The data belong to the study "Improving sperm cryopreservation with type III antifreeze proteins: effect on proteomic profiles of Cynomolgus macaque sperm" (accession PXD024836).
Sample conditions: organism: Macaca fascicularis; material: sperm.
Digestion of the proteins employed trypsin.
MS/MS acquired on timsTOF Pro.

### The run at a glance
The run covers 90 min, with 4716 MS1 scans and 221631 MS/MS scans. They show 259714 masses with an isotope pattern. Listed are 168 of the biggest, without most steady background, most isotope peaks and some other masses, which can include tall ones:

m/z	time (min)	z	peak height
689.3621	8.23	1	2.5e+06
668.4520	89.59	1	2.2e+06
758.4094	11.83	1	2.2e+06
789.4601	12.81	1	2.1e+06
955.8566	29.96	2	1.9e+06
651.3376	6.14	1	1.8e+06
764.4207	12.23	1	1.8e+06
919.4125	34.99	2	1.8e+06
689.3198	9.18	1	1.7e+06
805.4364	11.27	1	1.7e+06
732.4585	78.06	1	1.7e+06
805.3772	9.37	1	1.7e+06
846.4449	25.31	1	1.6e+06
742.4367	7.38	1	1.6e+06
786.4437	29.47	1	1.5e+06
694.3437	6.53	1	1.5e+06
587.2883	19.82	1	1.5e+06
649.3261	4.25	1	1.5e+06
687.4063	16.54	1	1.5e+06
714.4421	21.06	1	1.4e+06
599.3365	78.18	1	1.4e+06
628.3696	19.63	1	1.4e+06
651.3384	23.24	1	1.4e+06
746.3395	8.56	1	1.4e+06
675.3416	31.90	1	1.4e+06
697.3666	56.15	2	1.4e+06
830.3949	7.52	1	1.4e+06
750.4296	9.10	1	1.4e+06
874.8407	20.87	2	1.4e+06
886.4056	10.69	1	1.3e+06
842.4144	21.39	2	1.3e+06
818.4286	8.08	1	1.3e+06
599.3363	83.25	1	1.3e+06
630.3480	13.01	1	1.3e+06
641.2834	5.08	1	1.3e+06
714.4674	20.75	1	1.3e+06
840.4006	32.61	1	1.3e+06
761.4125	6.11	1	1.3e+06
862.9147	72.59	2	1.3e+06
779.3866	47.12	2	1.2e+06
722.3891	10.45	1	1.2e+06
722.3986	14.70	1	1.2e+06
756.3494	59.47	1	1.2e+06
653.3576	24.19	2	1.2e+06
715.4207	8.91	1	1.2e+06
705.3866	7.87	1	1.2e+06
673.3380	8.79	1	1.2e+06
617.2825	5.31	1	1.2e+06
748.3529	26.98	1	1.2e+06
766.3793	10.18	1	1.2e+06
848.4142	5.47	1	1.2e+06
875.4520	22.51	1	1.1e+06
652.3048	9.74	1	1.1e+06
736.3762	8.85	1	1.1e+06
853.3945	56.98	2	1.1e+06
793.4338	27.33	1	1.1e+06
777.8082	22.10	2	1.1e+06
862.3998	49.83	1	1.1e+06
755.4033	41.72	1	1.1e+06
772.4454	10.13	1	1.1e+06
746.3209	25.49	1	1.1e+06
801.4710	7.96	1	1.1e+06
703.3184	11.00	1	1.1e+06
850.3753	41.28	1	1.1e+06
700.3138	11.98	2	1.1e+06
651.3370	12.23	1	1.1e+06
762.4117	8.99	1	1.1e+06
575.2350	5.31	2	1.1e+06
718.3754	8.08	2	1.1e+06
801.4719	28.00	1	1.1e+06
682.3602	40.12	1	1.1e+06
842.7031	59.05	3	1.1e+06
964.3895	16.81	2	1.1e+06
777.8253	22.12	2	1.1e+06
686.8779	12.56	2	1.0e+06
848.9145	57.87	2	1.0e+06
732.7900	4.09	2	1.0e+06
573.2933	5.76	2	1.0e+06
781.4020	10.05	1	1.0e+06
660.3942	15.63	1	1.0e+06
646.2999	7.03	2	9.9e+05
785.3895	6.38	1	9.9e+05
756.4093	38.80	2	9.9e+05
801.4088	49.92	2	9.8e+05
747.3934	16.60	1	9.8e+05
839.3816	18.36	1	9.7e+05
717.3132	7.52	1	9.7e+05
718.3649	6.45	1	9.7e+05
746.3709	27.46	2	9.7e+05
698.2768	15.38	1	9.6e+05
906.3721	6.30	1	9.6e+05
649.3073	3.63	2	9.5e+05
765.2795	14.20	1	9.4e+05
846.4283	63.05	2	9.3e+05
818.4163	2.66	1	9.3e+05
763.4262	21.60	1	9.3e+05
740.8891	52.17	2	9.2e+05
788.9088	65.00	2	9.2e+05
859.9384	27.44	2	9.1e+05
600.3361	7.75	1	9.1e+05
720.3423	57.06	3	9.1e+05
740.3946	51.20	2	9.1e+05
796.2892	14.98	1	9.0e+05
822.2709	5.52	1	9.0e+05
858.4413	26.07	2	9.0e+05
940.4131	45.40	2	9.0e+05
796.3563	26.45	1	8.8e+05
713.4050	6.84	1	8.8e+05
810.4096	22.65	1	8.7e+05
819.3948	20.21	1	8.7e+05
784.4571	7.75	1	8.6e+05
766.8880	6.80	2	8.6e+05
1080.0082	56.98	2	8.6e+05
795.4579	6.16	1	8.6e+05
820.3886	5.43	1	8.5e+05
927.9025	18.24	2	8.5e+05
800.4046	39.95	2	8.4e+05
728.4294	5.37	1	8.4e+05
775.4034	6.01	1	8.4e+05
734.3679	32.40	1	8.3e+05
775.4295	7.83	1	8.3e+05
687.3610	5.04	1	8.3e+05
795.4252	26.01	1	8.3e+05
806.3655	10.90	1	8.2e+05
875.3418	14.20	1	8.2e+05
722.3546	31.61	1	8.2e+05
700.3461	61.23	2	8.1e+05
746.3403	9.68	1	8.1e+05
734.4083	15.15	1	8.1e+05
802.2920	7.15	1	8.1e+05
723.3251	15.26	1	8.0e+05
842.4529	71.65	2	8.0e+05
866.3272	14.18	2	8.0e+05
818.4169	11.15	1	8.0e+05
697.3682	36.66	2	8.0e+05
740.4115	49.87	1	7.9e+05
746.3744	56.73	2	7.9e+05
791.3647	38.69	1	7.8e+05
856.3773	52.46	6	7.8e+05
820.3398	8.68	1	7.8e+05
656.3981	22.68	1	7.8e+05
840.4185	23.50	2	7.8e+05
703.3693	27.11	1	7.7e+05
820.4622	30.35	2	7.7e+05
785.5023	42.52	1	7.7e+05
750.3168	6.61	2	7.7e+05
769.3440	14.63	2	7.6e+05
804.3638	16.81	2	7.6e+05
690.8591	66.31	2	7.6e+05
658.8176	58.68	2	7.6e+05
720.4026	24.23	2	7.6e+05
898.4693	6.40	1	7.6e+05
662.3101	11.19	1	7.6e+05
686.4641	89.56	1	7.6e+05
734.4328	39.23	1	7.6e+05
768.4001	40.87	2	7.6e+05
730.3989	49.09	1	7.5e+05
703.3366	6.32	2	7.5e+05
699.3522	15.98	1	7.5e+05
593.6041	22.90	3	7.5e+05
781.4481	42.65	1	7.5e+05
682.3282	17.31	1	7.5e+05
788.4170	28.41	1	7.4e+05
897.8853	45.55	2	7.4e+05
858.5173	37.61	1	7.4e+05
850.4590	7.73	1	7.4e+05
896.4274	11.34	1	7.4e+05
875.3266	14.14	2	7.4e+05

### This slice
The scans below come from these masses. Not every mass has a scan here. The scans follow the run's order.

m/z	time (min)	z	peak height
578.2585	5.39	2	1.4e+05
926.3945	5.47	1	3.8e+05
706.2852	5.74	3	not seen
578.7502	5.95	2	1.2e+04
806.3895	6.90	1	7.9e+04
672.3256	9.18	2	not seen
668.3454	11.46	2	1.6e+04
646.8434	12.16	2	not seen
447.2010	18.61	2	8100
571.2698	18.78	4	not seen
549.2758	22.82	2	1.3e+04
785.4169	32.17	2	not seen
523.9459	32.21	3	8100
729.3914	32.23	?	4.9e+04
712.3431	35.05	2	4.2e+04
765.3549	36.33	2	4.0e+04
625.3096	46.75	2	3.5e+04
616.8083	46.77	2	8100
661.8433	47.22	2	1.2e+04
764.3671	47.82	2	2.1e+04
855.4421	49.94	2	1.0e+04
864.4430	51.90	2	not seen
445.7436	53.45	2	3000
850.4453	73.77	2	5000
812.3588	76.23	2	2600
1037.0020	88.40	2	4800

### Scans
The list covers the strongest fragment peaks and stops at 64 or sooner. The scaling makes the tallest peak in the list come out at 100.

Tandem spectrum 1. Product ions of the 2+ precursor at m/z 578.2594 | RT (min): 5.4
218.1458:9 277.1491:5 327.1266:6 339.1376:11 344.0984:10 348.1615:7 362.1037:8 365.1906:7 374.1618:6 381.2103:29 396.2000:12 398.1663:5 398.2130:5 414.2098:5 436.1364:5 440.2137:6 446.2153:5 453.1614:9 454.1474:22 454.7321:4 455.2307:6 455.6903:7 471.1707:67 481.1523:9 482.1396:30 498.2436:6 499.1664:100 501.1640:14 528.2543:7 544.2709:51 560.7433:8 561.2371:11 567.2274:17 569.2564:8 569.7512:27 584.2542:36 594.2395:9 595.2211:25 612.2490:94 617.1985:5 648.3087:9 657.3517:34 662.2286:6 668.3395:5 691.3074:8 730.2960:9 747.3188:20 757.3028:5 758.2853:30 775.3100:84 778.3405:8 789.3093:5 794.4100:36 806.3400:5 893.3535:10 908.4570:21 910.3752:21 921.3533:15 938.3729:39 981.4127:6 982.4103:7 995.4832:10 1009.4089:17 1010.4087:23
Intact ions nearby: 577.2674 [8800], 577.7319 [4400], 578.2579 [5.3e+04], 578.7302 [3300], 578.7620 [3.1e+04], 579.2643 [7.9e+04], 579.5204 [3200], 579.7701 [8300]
Match: C[Carbamidomethyl]SNHIYYAK
Confidence: 99%
Other candidates: none found
Peaks accounted for: y(2) 218.1458; y(3) 381.2103; y(4) 544.2709; y(5) 657.3517; y(6) 794.4100; y(7) 908.4570; y(7)++ 454.7321; y(8) 995.4832; y(8)++ 498.2436; b(4) 499.1664; b(5) 612.2490; b(6) 775.3100; b(7) 938.3729; b(8) 1009.4089; y(7)-NH3++ 446.2153; b(3)-H2O 344.0984; b(4)-H2O 481.1523; b(4)-NH3 482.1396; b(5)-H2O 594.2395; b(5)-NH3 595.2211; b(6)-H2O 757.3028; b(6)-NH3 758.2853; b(7)-NH3 921.3533; a(4) 471.1707; a(5) 584.2542; a(6) 747.3188; a(7) 910.3752; a(8) 981.4127; parent-H2O++ 569.2564; parent-NH3++ 569.7512; internal-IY 277.1491; internal-SNH 339.1376; internal-NHI 365.1906; internal-YYA 398.1663; internal-HIY 414.2098; internal-IYY 440.2137; internal-NHIY 528.2543; a(8) M+1 982.4103

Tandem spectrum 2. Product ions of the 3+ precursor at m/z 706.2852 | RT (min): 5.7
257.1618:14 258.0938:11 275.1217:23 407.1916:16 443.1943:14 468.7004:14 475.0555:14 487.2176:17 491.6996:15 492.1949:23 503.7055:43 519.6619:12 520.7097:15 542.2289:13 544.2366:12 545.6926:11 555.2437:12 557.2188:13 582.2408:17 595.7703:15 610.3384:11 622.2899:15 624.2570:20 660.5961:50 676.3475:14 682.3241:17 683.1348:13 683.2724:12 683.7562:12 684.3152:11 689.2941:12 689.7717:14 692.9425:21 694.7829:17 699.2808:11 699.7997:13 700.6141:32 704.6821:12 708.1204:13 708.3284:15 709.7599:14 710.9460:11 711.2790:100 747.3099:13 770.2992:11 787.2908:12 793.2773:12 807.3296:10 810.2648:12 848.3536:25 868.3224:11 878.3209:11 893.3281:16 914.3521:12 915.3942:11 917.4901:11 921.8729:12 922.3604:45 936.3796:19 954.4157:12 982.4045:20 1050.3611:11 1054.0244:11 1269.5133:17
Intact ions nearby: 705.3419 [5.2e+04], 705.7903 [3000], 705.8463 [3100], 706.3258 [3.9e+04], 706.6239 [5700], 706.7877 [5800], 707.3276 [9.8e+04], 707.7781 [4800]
Match: HHSGYVADDEASHSMC[Carbamidomethyl]SAR
Confidence: 90%
Other candidates: none found
Peaks accounted for: y(5) 624.2570; y(6) 711.2790; y(7) 848.3536; y(9)++ 503.7055; y(12)++ 683.2724; y(17)++ 921.8729; b(2) 275.1217; b(5) 582.2408; b(9) 982.4045; b(9)++ 491.6996; b(12) 1269.5133; b(14)++ 747.3099; b(13)-H2O++ 694.7829; parent-NH3+++ 700.6141; internal-SGYV 407.1916

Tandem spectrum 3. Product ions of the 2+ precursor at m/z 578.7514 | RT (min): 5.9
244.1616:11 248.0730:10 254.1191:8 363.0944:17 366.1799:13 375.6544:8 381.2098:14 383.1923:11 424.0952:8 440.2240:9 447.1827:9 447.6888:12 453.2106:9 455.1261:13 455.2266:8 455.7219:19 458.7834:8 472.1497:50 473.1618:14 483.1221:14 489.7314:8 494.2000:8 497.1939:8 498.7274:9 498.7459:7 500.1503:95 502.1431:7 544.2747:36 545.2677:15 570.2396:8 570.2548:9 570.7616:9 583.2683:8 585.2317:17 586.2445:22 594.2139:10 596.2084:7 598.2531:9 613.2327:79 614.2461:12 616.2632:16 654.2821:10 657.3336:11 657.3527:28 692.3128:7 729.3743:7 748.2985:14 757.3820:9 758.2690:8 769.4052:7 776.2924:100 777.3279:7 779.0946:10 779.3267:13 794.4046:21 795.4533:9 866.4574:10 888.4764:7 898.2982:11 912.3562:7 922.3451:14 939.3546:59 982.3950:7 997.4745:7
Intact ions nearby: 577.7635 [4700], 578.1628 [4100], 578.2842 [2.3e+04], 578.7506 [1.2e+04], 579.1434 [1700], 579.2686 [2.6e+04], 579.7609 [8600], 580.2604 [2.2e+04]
Against scan 1, this peptide measures about 0.98 Da heavier. Shared peaks include that scan's y(3), y(4), y(5) and y(6). Moved by the same mass, divided by the ion's charge: that scan's b(4) to 500.1503, b(5) to 613.2327, b(6) to 776.2924, b(7) to 939.3546, y(7)++ to 455.2266.
Match: C[Carbamidomethyl]SN[Deamidated]HIYYAK
Confidence: 98%
Other candidates: none found
Peaks accounted for: y(3) 381.2098; y(4) 544.2747; y(5) 657.3527; y(6) 794.4046; y(7)++ 455.2266; y(8)++ 498.7459; b(2) 248.0730; b(3) 363.0944; b(4) 500.1503; b(5) 613.2327; b(6) 776.2924; b(7) 939.3546; y(8)-H2O++ 489.7314; b(4)-NH3 483.1221; b(5)-NH3 596.2084; b(7)-NH3 922.3451; b(8)-NH3++ 497.1939; a(6) 748.2985; parent-NH3++ 570.2396

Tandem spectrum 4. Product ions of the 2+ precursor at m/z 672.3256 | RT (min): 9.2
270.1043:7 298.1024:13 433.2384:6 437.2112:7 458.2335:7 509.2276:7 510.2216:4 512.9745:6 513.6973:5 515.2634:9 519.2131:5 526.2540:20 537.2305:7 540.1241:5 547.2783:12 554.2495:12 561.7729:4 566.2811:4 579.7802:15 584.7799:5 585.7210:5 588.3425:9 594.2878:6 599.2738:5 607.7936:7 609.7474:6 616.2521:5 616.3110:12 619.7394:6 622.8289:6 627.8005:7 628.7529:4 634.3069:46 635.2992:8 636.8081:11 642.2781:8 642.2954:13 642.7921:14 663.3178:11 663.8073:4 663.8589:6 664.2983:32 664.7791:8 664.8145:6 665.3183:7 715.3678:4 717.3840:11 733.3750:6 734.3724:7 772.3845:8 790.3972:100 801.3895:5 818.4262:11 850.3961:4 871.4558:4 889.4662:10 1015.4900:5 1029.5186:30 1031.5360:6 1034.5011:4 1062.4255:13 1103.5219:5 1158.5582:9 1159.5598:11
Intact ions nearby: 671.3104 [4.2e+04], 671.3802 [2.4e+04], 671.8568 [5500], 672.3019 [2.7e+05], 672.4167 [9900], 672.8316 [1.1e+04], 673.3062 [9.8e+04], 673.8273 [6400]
Match: ANEGT[Dehydrated]VGVSAATER
Confidence: 85%
Other candidates: none found
Peaks accounted for: y(5) 547.2783; y(6) 634.3069; y(7) 733.3750; y(8) 790.3972; y(9) 889.4662; y(11) 1029.5186; y(11)++ 515.2634; y(12) 1158.5582; y(12)++ 579.7802; y(13)++ 636.8081; b(6) 554.2495; y(4)-H2O 458.2335; y(7)-H2O 715.3678; y(8)-H2O 772.3845; y(9)-H2O 871.4558; y(13)-H2O++ 627.8005; b(3)-NH3 298.1024; b(6)-NH3 537.2305; b(10)-H2O 850.3961; a(6) 526.2540; parent-H2O++ 663.3178; parent-NH3++ 663.8073; internal-EGT[Dehydrated] 270.1043; y(12) M+1 1159.5598

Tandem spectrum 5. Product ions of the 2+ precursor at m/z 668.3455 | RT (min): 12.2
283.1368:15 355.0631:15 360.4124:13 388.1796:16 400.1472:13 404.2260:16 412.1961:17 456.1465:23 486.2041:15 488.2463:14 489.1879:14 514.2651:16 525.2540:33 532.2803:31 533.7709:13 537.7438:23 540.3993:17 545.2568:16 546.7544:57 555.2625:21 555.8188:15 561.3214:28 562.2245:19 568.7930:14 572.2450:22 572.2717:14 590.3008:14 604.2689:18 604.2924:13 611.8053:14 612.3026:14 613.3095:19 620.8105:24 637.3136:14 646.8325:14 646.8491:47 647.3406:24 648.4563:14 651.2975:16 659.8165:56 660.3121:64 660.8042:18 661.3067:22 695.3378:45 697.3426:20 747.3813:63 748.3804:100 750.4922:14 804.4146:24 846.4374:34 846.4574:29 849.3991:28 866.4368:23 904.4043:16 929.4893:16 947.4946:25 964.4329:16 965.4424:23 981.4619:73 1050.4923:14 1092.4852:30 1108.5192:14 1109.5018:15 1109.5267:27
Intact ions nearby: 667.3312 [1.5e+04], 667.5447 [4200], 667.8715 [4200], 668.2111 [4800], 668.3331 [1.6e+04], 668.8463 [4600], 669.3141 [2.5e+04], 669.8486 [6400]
Match: LIQDK[Carbamyl]YQQTR
Confidence: 90%
Other candidates: none found
Peaks accounted for: y(4) 532.2803; y(5) 695.3378; y(6) 866.4368; y(7) 981.4619; y(8) 1109.5267; y(8)++ 555.2625; y(9)++ 611.8053; b(6) 804.4146; y(4)-H2O 514.2651; y(7)-NH3 964.4329; y(8)-NH3 1092.4852; y(8)-NH3++ 546.7544; y(9)++ M+1 612.3026

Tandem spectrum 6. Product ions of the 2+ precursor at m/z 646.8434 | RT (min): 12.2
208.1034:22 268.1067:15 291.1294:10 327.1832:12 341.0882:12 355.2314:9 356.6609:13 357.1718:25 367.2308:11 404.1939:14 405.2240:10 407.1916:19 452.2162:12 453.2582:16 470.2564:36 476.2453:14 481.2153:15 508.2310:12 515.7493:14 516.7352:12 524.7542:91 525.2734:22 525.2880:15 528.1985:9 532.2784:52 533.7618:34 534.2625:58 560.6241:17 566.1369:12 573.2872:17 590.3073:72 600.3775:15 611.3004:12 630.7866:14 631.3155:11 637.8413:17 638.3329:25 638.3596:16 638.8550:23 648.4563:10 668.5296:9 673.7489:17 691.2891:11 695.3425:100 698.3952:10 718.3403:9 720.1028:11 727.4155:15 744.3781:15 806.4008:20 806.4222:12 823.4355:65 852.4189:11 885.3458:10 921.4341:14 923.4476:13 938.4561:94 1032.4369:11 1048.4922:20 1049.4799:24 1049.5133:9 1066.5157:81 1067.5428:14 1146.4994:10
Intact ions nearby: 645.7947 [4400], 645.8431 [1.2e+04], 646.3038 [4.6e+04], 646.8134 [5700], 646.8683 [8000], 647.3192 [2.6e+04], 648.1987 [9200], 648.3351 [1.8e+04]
Against scan 5, the neutral mass is about 43.00 Da lighter. The peaks in common include scan 5's y(4) and y(5). Shifted by that mass, divided by the ion's charge: that scan's y(6) to 823.4355, y(7) to 938.4561, y(8) to 1066.5157, y(8)++ to 533.7618, y(9)++ to 590.3073.
Match: LIQDKYQQTR
Confidence: 99%
Other candidates: none found
Peaks accounted for: y(4) 532.2784; y(5) 695.3425; y(6) 823.4355; y(7) 938.4561; y(8) 1066.5157; y(8)++ 533.7618; y(9)++ 590.3073; b(3) 355.2314; b(4) 470.2564; y(6)-NH3 806.4008; y(7)-NH3 921.4341; y(8)-NH3 1049.4799; y(8)-H2O++ 524.7542; b(6)-NH3 744.3781; parent-H2O++ 637.8413; parent-NH3++ 638.3329; internal-IQD 357.1718; internal-DKY 407.1916

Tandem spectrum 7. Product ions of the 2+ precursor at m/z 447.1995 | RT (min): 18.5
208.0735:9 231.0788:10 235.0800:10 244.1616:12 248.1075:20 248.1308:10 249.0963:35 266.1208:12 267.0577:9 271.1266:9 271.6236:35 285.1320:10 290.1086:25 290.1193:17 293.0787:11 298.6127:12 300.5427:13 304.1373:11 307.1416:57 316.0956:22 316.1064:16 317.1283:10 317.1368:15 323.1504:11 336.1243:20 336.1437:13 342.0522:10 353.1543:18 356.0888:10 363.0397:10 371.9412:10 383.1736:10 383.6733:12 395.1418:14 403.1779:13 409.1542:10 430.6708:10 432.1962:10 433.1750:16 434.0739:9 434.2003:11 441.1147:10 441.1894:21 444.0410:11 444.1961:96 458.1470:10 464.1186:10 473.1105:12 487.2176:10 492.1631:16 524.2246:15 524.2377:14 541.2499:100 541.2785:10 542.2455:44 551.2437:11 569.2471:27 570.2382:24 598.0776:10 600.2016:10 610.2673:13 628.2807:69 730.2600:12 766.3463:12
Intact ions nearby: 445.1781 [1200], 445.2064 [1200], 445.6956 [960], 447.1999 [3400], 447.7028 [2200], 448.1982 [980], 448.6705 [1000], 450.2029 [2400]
Match: QHSPHC[Carbamidomethyl]K
Confidence: 99%
Other candidates: none found
Peaks accounted for: y(2) 307.1416; y(3) 444.1961; y(4) 541.2499; y(4)++ 271.1266; y(5) 628.2807; y(6)++ 383.1736; b(2) 266.1208; b(3) 353.1543; y(2)-NH3 290.1193; y(4)-NH3 524.2246; y(5)-H2O 610.2673; b(2)-H2O 248.1075; b(2)-NH3 249.0963; b(3)-NH3 336.1243; b(4)-H2O 432.1962; b(4)-NH3 433.1750; b(5)-H2O 569.2471; b(5)-NH3 570.2382; b(5)-H2O++ 285.1320; b(6)-NH3 730.2600

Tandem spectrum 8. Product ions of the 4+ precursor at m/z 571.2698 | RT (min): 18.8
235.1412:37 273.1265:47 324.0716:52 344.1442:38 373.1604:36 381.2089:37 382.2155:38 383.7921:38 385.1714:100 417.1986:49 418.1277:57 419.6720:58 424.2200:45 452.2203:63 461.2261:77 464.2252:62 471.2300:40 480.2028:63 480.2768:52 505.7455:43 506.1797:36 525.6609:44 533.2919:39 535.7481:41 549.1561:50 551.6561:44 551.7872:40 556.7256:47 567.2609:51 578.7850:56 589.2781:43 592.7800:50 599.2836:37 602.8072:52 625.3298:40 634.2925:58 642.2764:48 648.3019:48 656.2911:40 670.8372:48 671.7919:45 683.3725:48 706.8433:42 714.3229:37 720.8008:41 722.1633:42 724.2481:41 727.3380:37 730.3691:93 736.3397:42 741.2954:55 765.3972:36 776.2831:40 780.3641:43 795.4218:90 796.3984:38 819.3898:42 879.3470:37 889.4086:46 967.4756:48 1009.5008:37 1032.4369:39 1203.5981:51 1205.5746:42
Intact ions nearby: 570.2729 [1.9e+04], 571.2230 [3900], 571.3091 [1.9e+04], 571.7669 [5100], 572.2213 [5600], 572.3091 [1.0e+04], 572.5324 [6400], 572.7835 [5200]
Match: SLC[Carbamidomethyl]EQVSHHPPSAAHYVFSK as its M+1 isotope
Confidence: 35%
Other candidates: none found
Peaks accounted for: y(3) 381.2089; y(4) 480.2768; y(9) 1009.5008; y(11) 1203.5981; y(12)++ 670.8372; b(17)+++ 634.2925; y(5)-H2O 625.3298; y(13)-H2O++ 730.3691; b(12)-NH3++ 671.7919

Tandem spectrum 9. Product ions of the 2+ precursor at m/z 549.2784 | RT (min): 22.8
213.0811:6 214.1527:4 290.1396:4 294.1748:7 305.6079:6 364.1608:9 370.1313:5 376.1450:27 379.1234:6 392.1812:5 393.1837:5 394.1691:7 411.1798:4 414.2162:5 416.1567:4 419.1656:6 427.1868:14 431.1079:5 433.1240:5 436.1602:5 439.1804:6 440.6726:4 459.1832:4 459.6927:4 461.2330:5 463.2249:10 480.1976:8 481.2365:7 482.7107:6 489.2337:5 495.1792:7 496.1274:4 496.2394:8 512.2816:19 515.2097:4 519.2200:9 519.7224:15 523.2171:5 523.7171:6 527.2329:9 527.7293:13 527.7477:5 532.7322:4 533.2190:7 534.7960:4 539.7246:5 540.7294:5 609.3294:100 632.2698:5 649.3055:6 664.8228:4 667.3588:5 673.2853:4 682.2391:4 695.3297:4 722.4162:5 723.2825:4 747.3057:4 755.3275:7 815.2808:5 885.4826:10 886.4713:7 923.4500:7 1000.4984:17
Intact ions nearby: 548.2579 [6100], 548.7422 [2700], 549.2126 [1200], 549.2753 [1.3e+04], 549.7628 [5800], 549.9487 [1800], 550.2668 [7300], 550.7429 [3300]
Match: PDYIPHEVK
Confidence: 99%
Other candidates: none found
Peaks accounted for: y(4) 512.2816; y(5) 609.3294; y(6) 722.4162; y(7) 885.4826; y(8) 1000.4984; b(3) 376.1450; b(4) 489.2337; internal-PHE 364.1608; internal-DYI 392.1812; internal-PHEV 463.2249

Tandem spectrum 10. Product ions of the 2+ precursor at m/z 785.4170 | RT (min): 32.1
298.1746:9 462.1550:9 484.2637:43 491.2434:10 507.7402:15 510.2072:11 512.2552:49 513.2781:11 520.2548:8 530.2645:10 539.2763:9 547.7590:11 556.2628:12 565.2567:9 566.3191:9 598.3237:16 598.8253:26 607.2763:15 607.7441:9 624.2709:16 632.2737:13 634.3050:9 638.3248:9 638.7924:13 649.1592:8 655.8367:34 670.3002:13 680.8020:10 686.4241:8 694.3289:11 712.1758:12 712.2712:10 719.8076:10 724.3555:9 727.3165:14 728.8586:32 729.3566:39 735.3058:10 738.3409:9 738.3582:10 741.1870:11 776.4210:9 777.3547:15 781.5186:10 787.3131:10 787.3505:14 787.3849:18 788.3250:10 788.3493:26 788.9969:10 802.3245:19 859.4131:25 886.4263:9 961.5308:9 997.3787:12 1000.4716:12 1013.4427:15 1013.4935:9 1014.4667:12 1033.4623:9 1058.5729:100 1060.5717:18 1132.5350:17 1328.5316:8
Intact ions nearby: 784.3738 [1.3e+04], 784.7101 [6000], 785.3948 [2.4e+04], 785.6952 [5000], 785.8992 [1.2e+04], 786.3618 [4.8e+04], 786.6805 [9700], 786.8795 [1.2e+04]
Match: FINHPEFQPTVIK
Confidence: 99%
Other candidates: none found
Peaks accounted for: y(8) 961.5308; y(9) 1058.5729; y(10)++ 598.3237; b(4) 512.2552; b(6) 738.3582; b(8) 1013.4935; b(11)++ 655.8367; a(4) 484.2637; parent-H2O++ 776.4210; internal-PTV 298.1746

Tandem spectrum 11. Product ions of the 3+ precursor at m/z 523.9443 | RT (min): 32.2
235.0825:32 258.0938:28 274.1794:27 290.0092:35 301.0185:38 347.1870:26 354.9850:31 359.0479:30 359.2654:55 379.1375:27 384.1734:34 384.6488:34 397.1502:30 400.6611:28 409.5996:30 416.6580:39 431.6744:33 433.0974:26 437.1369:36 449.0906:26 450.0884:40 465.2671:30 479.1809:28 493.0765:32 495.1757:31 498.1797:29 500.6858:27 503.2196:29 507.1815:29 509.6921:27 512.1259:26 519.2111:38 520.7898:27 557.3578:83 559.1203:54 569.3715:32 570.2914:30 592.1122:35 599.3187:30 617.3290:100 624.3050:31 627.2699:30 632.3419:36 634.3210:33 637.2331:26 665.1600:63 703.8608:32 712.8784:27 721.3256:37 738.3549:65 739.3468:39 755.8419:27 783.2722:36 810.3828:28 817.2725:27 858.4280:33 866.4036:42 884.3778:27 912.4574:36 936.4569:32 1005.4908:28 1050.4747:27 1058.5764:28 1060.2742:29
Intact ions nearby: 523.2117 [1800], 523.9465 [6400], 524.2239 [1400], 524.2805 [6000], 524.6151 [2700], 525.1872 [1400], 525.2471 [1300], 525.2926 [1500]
Match: FINHPEFQPTVIK
Confidence: 90%
Other candidates: none found
Peaks accounted for: y(3) 359.2654; y(5) 557.3578; y(9) 1058.5764; b(6) 738.3549; y(9)-H2O++ 520.7898; b(6)-NH3 721.3256; b(12)-NH3++ 703.8608

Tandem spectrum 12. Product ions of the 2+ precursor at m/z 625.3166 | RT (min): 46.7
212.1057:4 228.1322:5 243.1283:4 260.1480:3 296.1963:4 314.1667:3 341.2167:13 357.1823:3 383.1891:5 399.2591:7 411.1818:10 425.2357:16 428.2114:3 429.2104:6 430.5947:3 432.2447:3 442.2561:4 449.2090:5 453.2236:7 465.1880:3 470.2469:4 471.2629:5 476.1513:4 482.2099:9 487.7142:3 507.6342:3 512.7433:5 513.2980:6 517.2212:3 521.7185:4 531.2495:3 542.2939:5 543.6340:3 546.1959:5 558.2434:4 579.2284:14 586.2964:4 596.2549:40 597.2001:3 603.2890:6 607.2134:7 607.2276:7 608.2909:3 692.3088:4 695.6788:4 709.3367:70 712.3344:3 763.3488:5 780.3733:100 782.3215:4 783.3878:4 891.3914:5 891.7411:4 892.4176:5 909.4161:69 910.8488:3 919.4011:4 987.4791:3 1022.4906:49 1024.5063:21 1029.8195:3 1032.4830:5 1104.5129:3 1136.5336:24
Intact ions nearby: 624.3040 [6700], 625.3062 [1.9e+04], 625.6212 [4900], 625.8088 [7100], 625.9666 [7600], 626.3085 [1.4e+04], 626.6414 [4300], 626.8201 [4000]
Match: LNLEAINFC[Carbamidomethyl]R
Confidence: 99%
Other candidates: none found
Peaks accounted for: y(3) 482.2099; y(4) 596.2549; y(5) 709.3367; y(6) 780.3733; y(7) 909.4161; y(8) 1022.4906; y(9) 1136.5336; b(2) 228.1322; b(3) 341.2167; y(3)-NH3 465.1880; y(4)-NH3 579.2284; y(5)-NH3 692.3088; y(6)-NH3 763.3488; y(7)-H2O 891.3914; b(4)-NH3 453.2236; internal-LEA 314.1667; internal-NLEA 428.2114

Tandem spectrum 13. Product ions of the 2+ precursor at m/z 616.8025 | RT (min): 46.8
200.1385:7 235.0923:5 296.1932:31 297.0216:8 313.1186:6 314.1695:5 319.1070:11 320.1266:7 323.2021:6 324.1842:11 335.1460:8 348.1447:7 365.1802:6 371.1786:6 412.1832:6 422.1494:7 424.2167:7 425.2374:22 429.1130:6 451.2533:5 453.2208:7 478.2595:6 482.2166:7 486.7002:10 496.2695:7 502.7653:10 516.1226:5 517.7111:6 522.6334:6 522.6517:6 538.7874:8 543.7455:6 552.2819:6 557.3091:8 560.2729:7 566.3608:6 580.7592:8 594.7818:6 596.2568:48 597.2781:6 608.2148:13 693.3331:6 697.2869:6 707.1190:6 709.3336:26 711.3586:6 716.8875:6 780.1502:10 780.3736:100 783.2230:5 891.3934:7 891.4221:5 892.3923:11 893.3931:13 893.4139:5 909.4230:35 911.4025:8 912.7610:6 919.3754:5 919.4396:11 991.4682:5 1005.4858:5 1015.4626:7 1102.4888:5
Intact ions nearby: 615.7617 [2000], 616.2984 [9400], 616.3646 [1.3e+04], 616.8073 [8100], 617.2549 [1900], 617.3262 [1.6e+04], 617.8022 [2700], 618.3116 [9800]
Against scan 12, this peptide measures about 17.03 Da lighter. Shared peaks include that scan's y(3), y(4), y(5), y(6) and y(7). Shifted by that mass: scan 12's b(3) to 324.1842.
Match: LN[Ammonia-loss]LEAINFC[Carbamidomethyl]R
Confidence: 70%
Other candidates: none found
Peaks accounted for: y(2) 335.1460; y(3) 482.2166; y(4) 596.2568; y(5) 709.3336; y(6) 780.3736; y(7) 909.4230; y(9)++ 560.2729; b(3) 324.1842; y(7)-H2O 891.4221; y(7)-NH3 892.3923; y(8)-NH3 1005.4858; y(9)-NH3 1102.4888; a(3) 296.1932; internal-LEA 314.1695; internal-NFC[Carbamidomethyl] 422.1494

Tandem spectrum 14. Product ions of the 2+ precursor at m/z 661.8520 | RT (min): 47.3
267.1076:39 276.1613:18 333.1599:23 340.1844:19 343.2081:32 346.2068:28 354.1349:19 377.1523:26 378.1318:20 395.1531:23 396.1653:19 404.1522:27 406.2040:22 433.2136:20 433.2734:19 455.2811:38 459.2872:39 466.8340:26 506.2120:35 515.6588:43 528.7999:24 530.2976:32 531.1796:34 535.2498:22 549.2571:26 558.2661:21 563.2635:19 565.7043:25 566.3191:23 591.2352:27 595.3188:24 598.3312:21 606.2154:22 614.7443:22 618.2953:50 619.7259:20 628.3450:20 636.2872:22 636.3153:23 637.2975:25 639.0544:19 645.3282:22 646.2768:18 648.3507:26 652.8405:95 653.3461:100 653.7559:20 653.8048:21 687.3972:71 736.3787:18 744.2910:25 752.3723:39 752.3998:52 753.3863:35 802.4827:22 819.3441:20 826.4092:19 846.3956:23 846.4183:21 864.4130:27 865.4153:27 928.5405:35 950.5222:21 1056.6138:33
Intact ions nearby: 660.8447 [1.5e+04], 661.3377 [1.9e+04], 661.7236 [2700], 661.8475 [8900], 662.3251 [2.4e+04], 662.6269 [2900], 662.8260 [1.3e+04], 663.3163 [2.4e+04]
Match: EHQQLLDLAQK
Confidence: 95%
Other candidates: none found
Peaks accounted for: y(3) 346.2068; y(4) 459.2872; y(6) 687.3972; y(8) 928.5405; y(9) 1056.6138; y(9)++ 528.7999; b(2) 267.1076; b(5) 636.3153; b(7) 864.4130; b(3)-H2O 377.1523; b(3)-NH3 378.1318; b(5)-H2O 618.2953; b(7)-H2O 846.4183; parent-H2O++ 652.8405; parent-NH3++ 653.3461; internal-LLDL 455.2811; b(7) M+1 865.4153

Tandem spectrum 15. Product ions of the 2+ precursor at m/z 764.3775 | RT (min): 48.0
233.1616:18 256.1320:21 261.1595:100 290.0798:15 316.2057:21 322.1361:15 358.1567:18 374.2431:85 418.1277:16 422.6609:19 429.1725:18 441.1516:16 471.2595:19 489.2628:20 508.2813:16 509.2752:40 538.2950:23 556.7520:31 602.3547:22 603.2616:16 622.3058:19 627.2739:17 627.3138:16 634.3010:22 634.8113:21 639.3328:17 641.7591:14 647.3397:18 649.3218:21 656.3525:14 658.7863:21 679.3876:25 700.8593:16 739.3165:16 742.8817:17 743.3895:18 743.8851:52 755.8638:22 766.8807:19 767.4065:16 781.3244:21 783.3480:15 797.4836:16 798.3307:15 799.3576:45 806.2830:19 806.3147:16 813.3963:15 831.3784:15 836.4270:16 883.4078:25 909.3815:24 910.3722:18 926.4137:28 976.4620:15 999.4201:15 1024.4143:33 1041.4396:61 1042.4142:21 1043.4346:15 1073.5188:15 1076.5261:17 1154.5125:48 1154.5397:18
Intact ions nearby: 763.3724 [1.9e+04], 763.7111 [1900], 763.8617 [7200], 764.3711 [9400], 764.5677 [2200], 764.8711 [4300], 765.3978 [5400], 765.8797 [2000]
Match: LFLLDQC[Carbamidomethyl]EK[Carbamyl]YR
Confidence: 85%
Other candidates: none found
Peaks accounted for: y(6) 926.4137; y(7) 1041.4396; y(9)++ 634.3010; b(2) 261.1595; b(3) 374.2431; b(5) 602.3547; y(5)-NH3 781.3244; y(6)-NH3 909.3815; y(7)-NH3 1024.4143; a(2) 233.1616; parent-NH3++ 755.8638

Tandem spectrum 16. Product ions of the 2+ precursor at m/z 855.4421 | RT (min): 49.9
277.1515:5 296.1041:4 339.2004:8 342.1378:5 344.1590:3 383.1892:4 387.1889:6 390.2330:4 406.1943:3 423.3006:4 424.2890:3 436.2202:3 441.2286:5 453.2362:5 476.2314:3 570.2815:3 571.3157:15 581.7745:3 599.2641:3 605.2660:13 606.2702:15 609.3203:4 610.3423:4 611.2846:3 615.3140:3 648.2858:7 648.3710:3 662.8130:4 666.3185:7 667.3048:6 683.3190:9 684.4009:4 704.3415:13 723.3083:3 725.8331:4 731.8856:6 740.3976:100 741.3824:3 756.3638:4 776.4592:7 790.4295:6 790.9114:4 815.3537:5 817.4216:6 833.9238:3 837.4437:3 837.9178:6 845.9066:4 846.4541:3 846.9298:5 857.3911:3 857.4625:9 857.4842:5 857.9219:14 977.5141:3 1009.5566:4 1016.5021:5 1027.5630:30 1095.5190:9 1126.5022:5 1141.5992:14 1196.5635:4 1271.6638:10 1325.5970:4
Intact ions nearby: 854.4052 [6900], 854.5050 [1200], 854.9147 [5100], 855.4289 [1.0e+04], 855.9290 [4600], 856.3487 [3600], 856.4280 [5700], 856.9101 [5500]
Match: ETPLQNPLLVEAEEK
Confidence: 99%
Other candidates: none found
Peaks accounted for: y(4) 476.2314; y(5) 605.2660; y(6) 704.3415; y(7) 817.4216; y(9) 1027.5630; y(10) 1141.5992; y(13)++ 740.3976; y(14)++ 790.9114; b(4) 441.2286; b(6) 683.3190; y(3)-H2O 387.1889; y(9)-H2O 1009.5566; y(13)-NH3++ 731.8856; parent-NH3++ 846.9298; internal-PLQ 339.2004

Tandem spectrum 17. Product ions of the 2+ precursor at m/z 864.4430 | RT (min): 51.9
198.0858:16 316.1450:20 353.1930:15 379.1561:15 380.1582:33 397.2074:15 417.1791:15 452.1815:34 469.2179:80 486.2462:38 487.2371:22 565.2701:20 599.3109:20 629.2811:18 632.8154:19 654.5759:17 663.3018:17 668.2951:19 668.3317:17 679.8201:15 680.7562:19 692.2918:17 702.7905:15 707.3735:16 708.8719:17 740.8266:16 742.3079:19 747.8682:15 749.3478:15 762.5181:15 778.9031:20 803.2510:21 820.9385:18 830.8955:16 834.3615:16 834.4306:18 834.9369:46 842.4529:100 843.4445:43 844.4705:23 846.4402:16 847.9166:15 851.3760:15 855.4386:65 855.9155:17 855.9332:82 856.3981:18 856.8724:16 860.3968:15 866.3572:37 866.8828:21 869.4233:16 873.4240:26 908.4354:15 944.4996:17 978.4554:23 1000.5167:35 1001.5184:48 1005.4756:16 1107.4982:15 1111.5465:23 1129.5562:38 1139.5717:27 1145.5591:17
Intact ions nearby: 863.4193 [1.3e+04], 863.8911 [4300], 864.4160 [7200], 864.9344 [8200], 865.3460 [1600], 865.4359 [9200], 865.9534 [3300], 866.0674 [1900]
Match: QWK[Carbamyl]IEGTPLEDIQK
Confidence: 40%
Other candidates: none found
Peaks accounted for: y(7) 842.4529; y(9) 1000.5167; y(10) 1129.5562; y(12)++ 707.3735; b(3) 486.2462; y(10)-H2O 1111.5465; b(3)-NH3 469.2179; parent-H2O++ 855.4386; parent-NH3++ 855.9332

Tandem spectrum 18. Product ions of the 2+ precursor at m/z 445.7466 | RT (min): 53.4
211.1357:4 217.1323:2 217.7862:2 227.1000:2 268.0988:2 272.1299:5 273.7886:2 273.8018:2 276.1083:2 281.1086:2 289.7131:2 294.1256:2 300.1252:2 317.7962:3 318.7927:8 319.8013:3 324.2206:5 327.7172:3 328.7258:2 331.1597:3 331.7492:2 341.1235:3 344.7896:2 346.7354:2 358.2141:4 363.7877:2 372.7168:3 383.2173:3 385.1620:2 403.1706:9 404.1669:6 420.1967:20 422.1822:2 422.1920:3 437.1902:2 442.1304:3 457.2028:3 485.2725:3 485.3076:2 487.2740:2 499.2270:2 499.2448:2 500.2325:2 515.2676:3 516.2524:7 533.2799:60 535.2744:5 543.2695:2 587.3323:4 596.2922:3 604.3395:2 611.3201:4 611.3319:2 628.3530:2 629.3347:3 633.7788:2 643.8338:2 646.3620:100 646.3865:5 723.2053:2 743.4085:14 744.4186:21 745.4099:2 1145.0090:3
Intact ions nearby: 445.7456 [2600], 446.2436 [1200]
Match: FPLLMNR
Confidence: 99%
Other candidates: none found
Peaks accounted for: y(3) 420.1967; y(4) 533.2799; y(5) 646.3620; y(6) 743.4085; y(2)-NH3 272.1299; y(3)-NH3 403.1706; y(4)-H2O 515.2676; y(4)-NH3 516.2524; y(5)-NH3 629.3347; a(2) 217.1323; internal-LLM 358.2141

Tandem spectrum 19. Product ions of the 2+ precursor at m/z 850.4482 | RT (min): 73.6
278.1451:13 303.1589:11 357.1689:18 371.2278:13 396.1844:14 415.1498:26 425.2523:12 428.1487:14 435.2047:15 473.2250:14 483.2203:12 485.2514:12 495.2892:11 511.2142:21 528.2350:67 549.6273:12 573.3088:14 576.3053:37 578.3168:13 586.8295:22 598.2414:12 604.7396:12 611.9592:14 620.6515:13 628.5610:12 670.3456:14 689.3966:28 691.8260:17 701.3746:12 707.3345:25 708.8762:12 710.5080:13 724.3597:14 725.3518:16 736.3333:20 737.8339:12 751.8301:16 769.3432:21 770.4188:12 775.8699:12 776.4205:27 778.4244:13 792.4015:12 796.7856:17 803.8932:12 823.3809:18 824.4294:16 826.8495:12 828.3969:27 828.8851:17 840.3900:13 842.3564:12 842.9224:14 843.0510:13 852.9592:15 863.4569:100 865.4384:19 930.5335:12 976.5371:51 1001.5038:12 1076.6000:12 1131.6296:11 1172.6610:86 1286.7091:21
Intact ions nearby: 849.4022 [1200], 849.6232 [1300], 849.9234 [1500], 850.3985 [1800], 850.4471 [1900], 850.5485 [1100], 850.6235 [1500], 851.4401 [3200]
Match: GDIQNPVLSSINAIMK
Confidence: 90%
Other candidates: none found
Peaks accounted for: y(2) 278.1451; y(5) 576.3053; y(6) 689.3966; y(7) 776.4205; y(8) 863.4569; y(9) 976.5371; y(11) 1172.6610; y(11)++ 586.8295; y(12) 1286.7091; b(5) 528.2350; b(7) 724.3597; y(11)-NH3++ 578.3168; b(4)-H2O 396.1844; b(5)-NH3 511.2142; b(7)-NH3 707.3345

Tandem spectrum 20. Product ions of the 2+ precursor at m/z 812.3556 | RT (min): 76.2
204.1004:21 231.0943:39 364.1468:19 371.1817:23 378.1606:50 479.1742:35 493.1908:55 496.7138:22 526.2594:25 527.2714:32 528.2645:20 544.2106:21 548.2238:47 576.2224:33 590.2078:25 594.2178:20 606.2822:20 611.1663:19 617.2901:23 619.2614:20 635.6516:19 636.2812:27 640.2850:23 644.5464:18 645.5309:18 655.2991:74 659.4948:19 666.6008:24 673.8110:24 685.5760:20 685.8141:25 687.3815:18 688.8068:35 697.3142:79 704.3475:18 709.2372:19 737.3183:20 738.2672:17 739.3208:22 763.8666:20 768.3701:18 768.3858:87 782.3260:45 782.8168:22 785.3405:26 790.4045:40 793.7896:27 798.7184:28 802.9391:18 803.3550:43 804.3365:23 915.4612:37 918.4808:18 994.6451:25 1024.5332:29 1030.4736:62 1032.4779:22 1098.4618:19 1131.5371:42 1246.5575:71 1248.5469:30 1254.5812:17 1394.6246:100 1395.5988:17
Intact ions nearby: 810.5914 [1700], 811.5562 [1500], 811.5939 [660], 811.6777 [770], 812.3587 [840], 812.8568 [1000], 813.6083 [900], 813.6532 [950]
Match: TEFDTDFLEFMTK
Confidence: 99%
Other candidates: none found
Peaks accounted for: y(4) 526.2594; y(5) 655.2991; y(6) 768.3858; y(7) 915.4612; y(8) 1030.4736; y(9) 1131.5371; y(10) 1246.5575; y(11)++ 697.3142; b(2) 231.0943; b(3) 378.1606; b(4) 493.1908; b(9) 1098.4618; y(11)-NH3++ 688.8068; b(5)-H2O 576.2224; parent-H2O++ 803.3550; internal-FDT 364.1468; internal-FDTD 479.1742

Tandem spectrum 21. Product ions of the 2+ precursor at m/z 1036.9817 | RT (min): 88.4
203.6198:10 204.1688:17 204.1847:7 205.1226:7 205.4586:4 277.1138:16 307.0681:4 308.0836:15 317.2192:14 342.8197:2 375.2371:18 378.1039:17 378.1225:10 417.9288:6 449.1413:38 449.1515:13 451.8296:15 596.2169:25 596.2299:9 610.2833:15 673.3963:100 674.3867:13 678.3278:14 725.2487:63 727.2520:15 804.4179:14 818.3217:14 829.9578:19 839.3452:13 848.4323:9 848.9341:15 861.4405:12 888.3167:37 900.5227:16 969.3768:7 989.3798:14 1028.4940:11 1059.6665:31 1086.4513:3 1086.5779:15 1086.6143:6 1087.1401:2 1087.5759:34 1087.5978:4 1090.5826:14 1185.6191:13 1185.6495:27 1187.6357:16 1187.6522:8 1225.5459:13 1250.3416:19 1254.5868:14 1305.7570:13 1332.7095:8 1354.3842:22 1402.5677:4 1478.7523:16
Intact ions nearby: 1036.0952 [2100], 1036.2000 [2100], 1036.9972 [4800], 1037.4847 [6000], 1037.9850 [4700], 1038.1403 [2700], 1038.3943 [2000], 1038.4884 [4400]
Match: C[Pyro-carbamidomethyl]YAAFEYVGENIWLGGIK
Confidence: 75%
Other candidates: none found
Peaks accounted for: y(3) 317.2192; y(6) 673.3963; y(8) 900.5227; y(10) 1086.5779; y(11) 1185.6495; y(15)++ 848.4323; b(2) 307.0681; b(3) 378.1039; b(4) 449.1515; b(5) 596.2169; b(6) 725.2487; b(7) 888.3167; y(14)-NH3++ 804.4179; b(8)-H2O 969.3768; parent-NH3++ 1028.4940; y(15)++ M+1 848.9341

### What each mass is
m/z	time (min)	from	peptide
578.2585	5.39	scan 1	C[Carbamidomethyl]SNHIYYAK
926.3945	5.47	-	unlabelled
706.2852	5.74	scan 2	HHSGYVADDEASHSMC[Carbamidomethyl]SAR
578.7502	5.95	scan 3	C[Carbamidomethyl]SN[Deamidated]HIYYAK
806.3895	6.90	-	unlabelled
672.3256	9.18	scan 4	ANEGT[Dehydrated]VGVSAATER
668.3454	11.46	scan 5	LIQDK[Carbamyl]YQQTR
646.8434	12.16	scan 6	LIQDKYQQTR
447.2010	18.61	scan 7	QHSPHC[Carbamidomethyl]K
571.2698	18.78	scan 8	SLC[Carbamidomethyl]EQVSHHPPSAAHYVFSK as its M+1 isotope (only a guess)
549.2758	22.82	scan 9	PDYIPHEVK
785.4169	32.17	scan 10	FINHPEFQPTVIK
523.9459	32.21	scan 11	FINHPEFQPTVIK
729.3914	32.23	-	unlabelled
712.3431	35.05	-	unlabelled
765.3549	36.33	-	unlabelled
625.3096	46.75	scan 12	LNLEAINFC[Carbamidomethyl]R
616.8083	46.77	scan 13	LN[Ammonia-loss]LEAINFC[Carbamidomethyl]R (uncertain)
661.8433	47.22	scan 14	EHQQLLDLAQK
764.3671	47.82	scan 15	LFLLDQC[Carbamidomethyl]EK[Carbamyl]YR
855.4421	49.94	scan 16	ETPLQNPLLVEAEEK
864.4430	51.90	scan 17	QWK[Carbamyl]IEGTPLEDIQK (only a guess)
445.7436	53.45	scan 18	FPLLMNR
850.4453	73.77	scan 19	GDIQNPVLSSINAIMK
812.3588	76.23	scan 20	TEFDTDFLEFMTK
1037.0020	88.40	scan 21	C[Pyro-carbamidomethyl]YAAFEYVGENIWLGGIK (uncertain)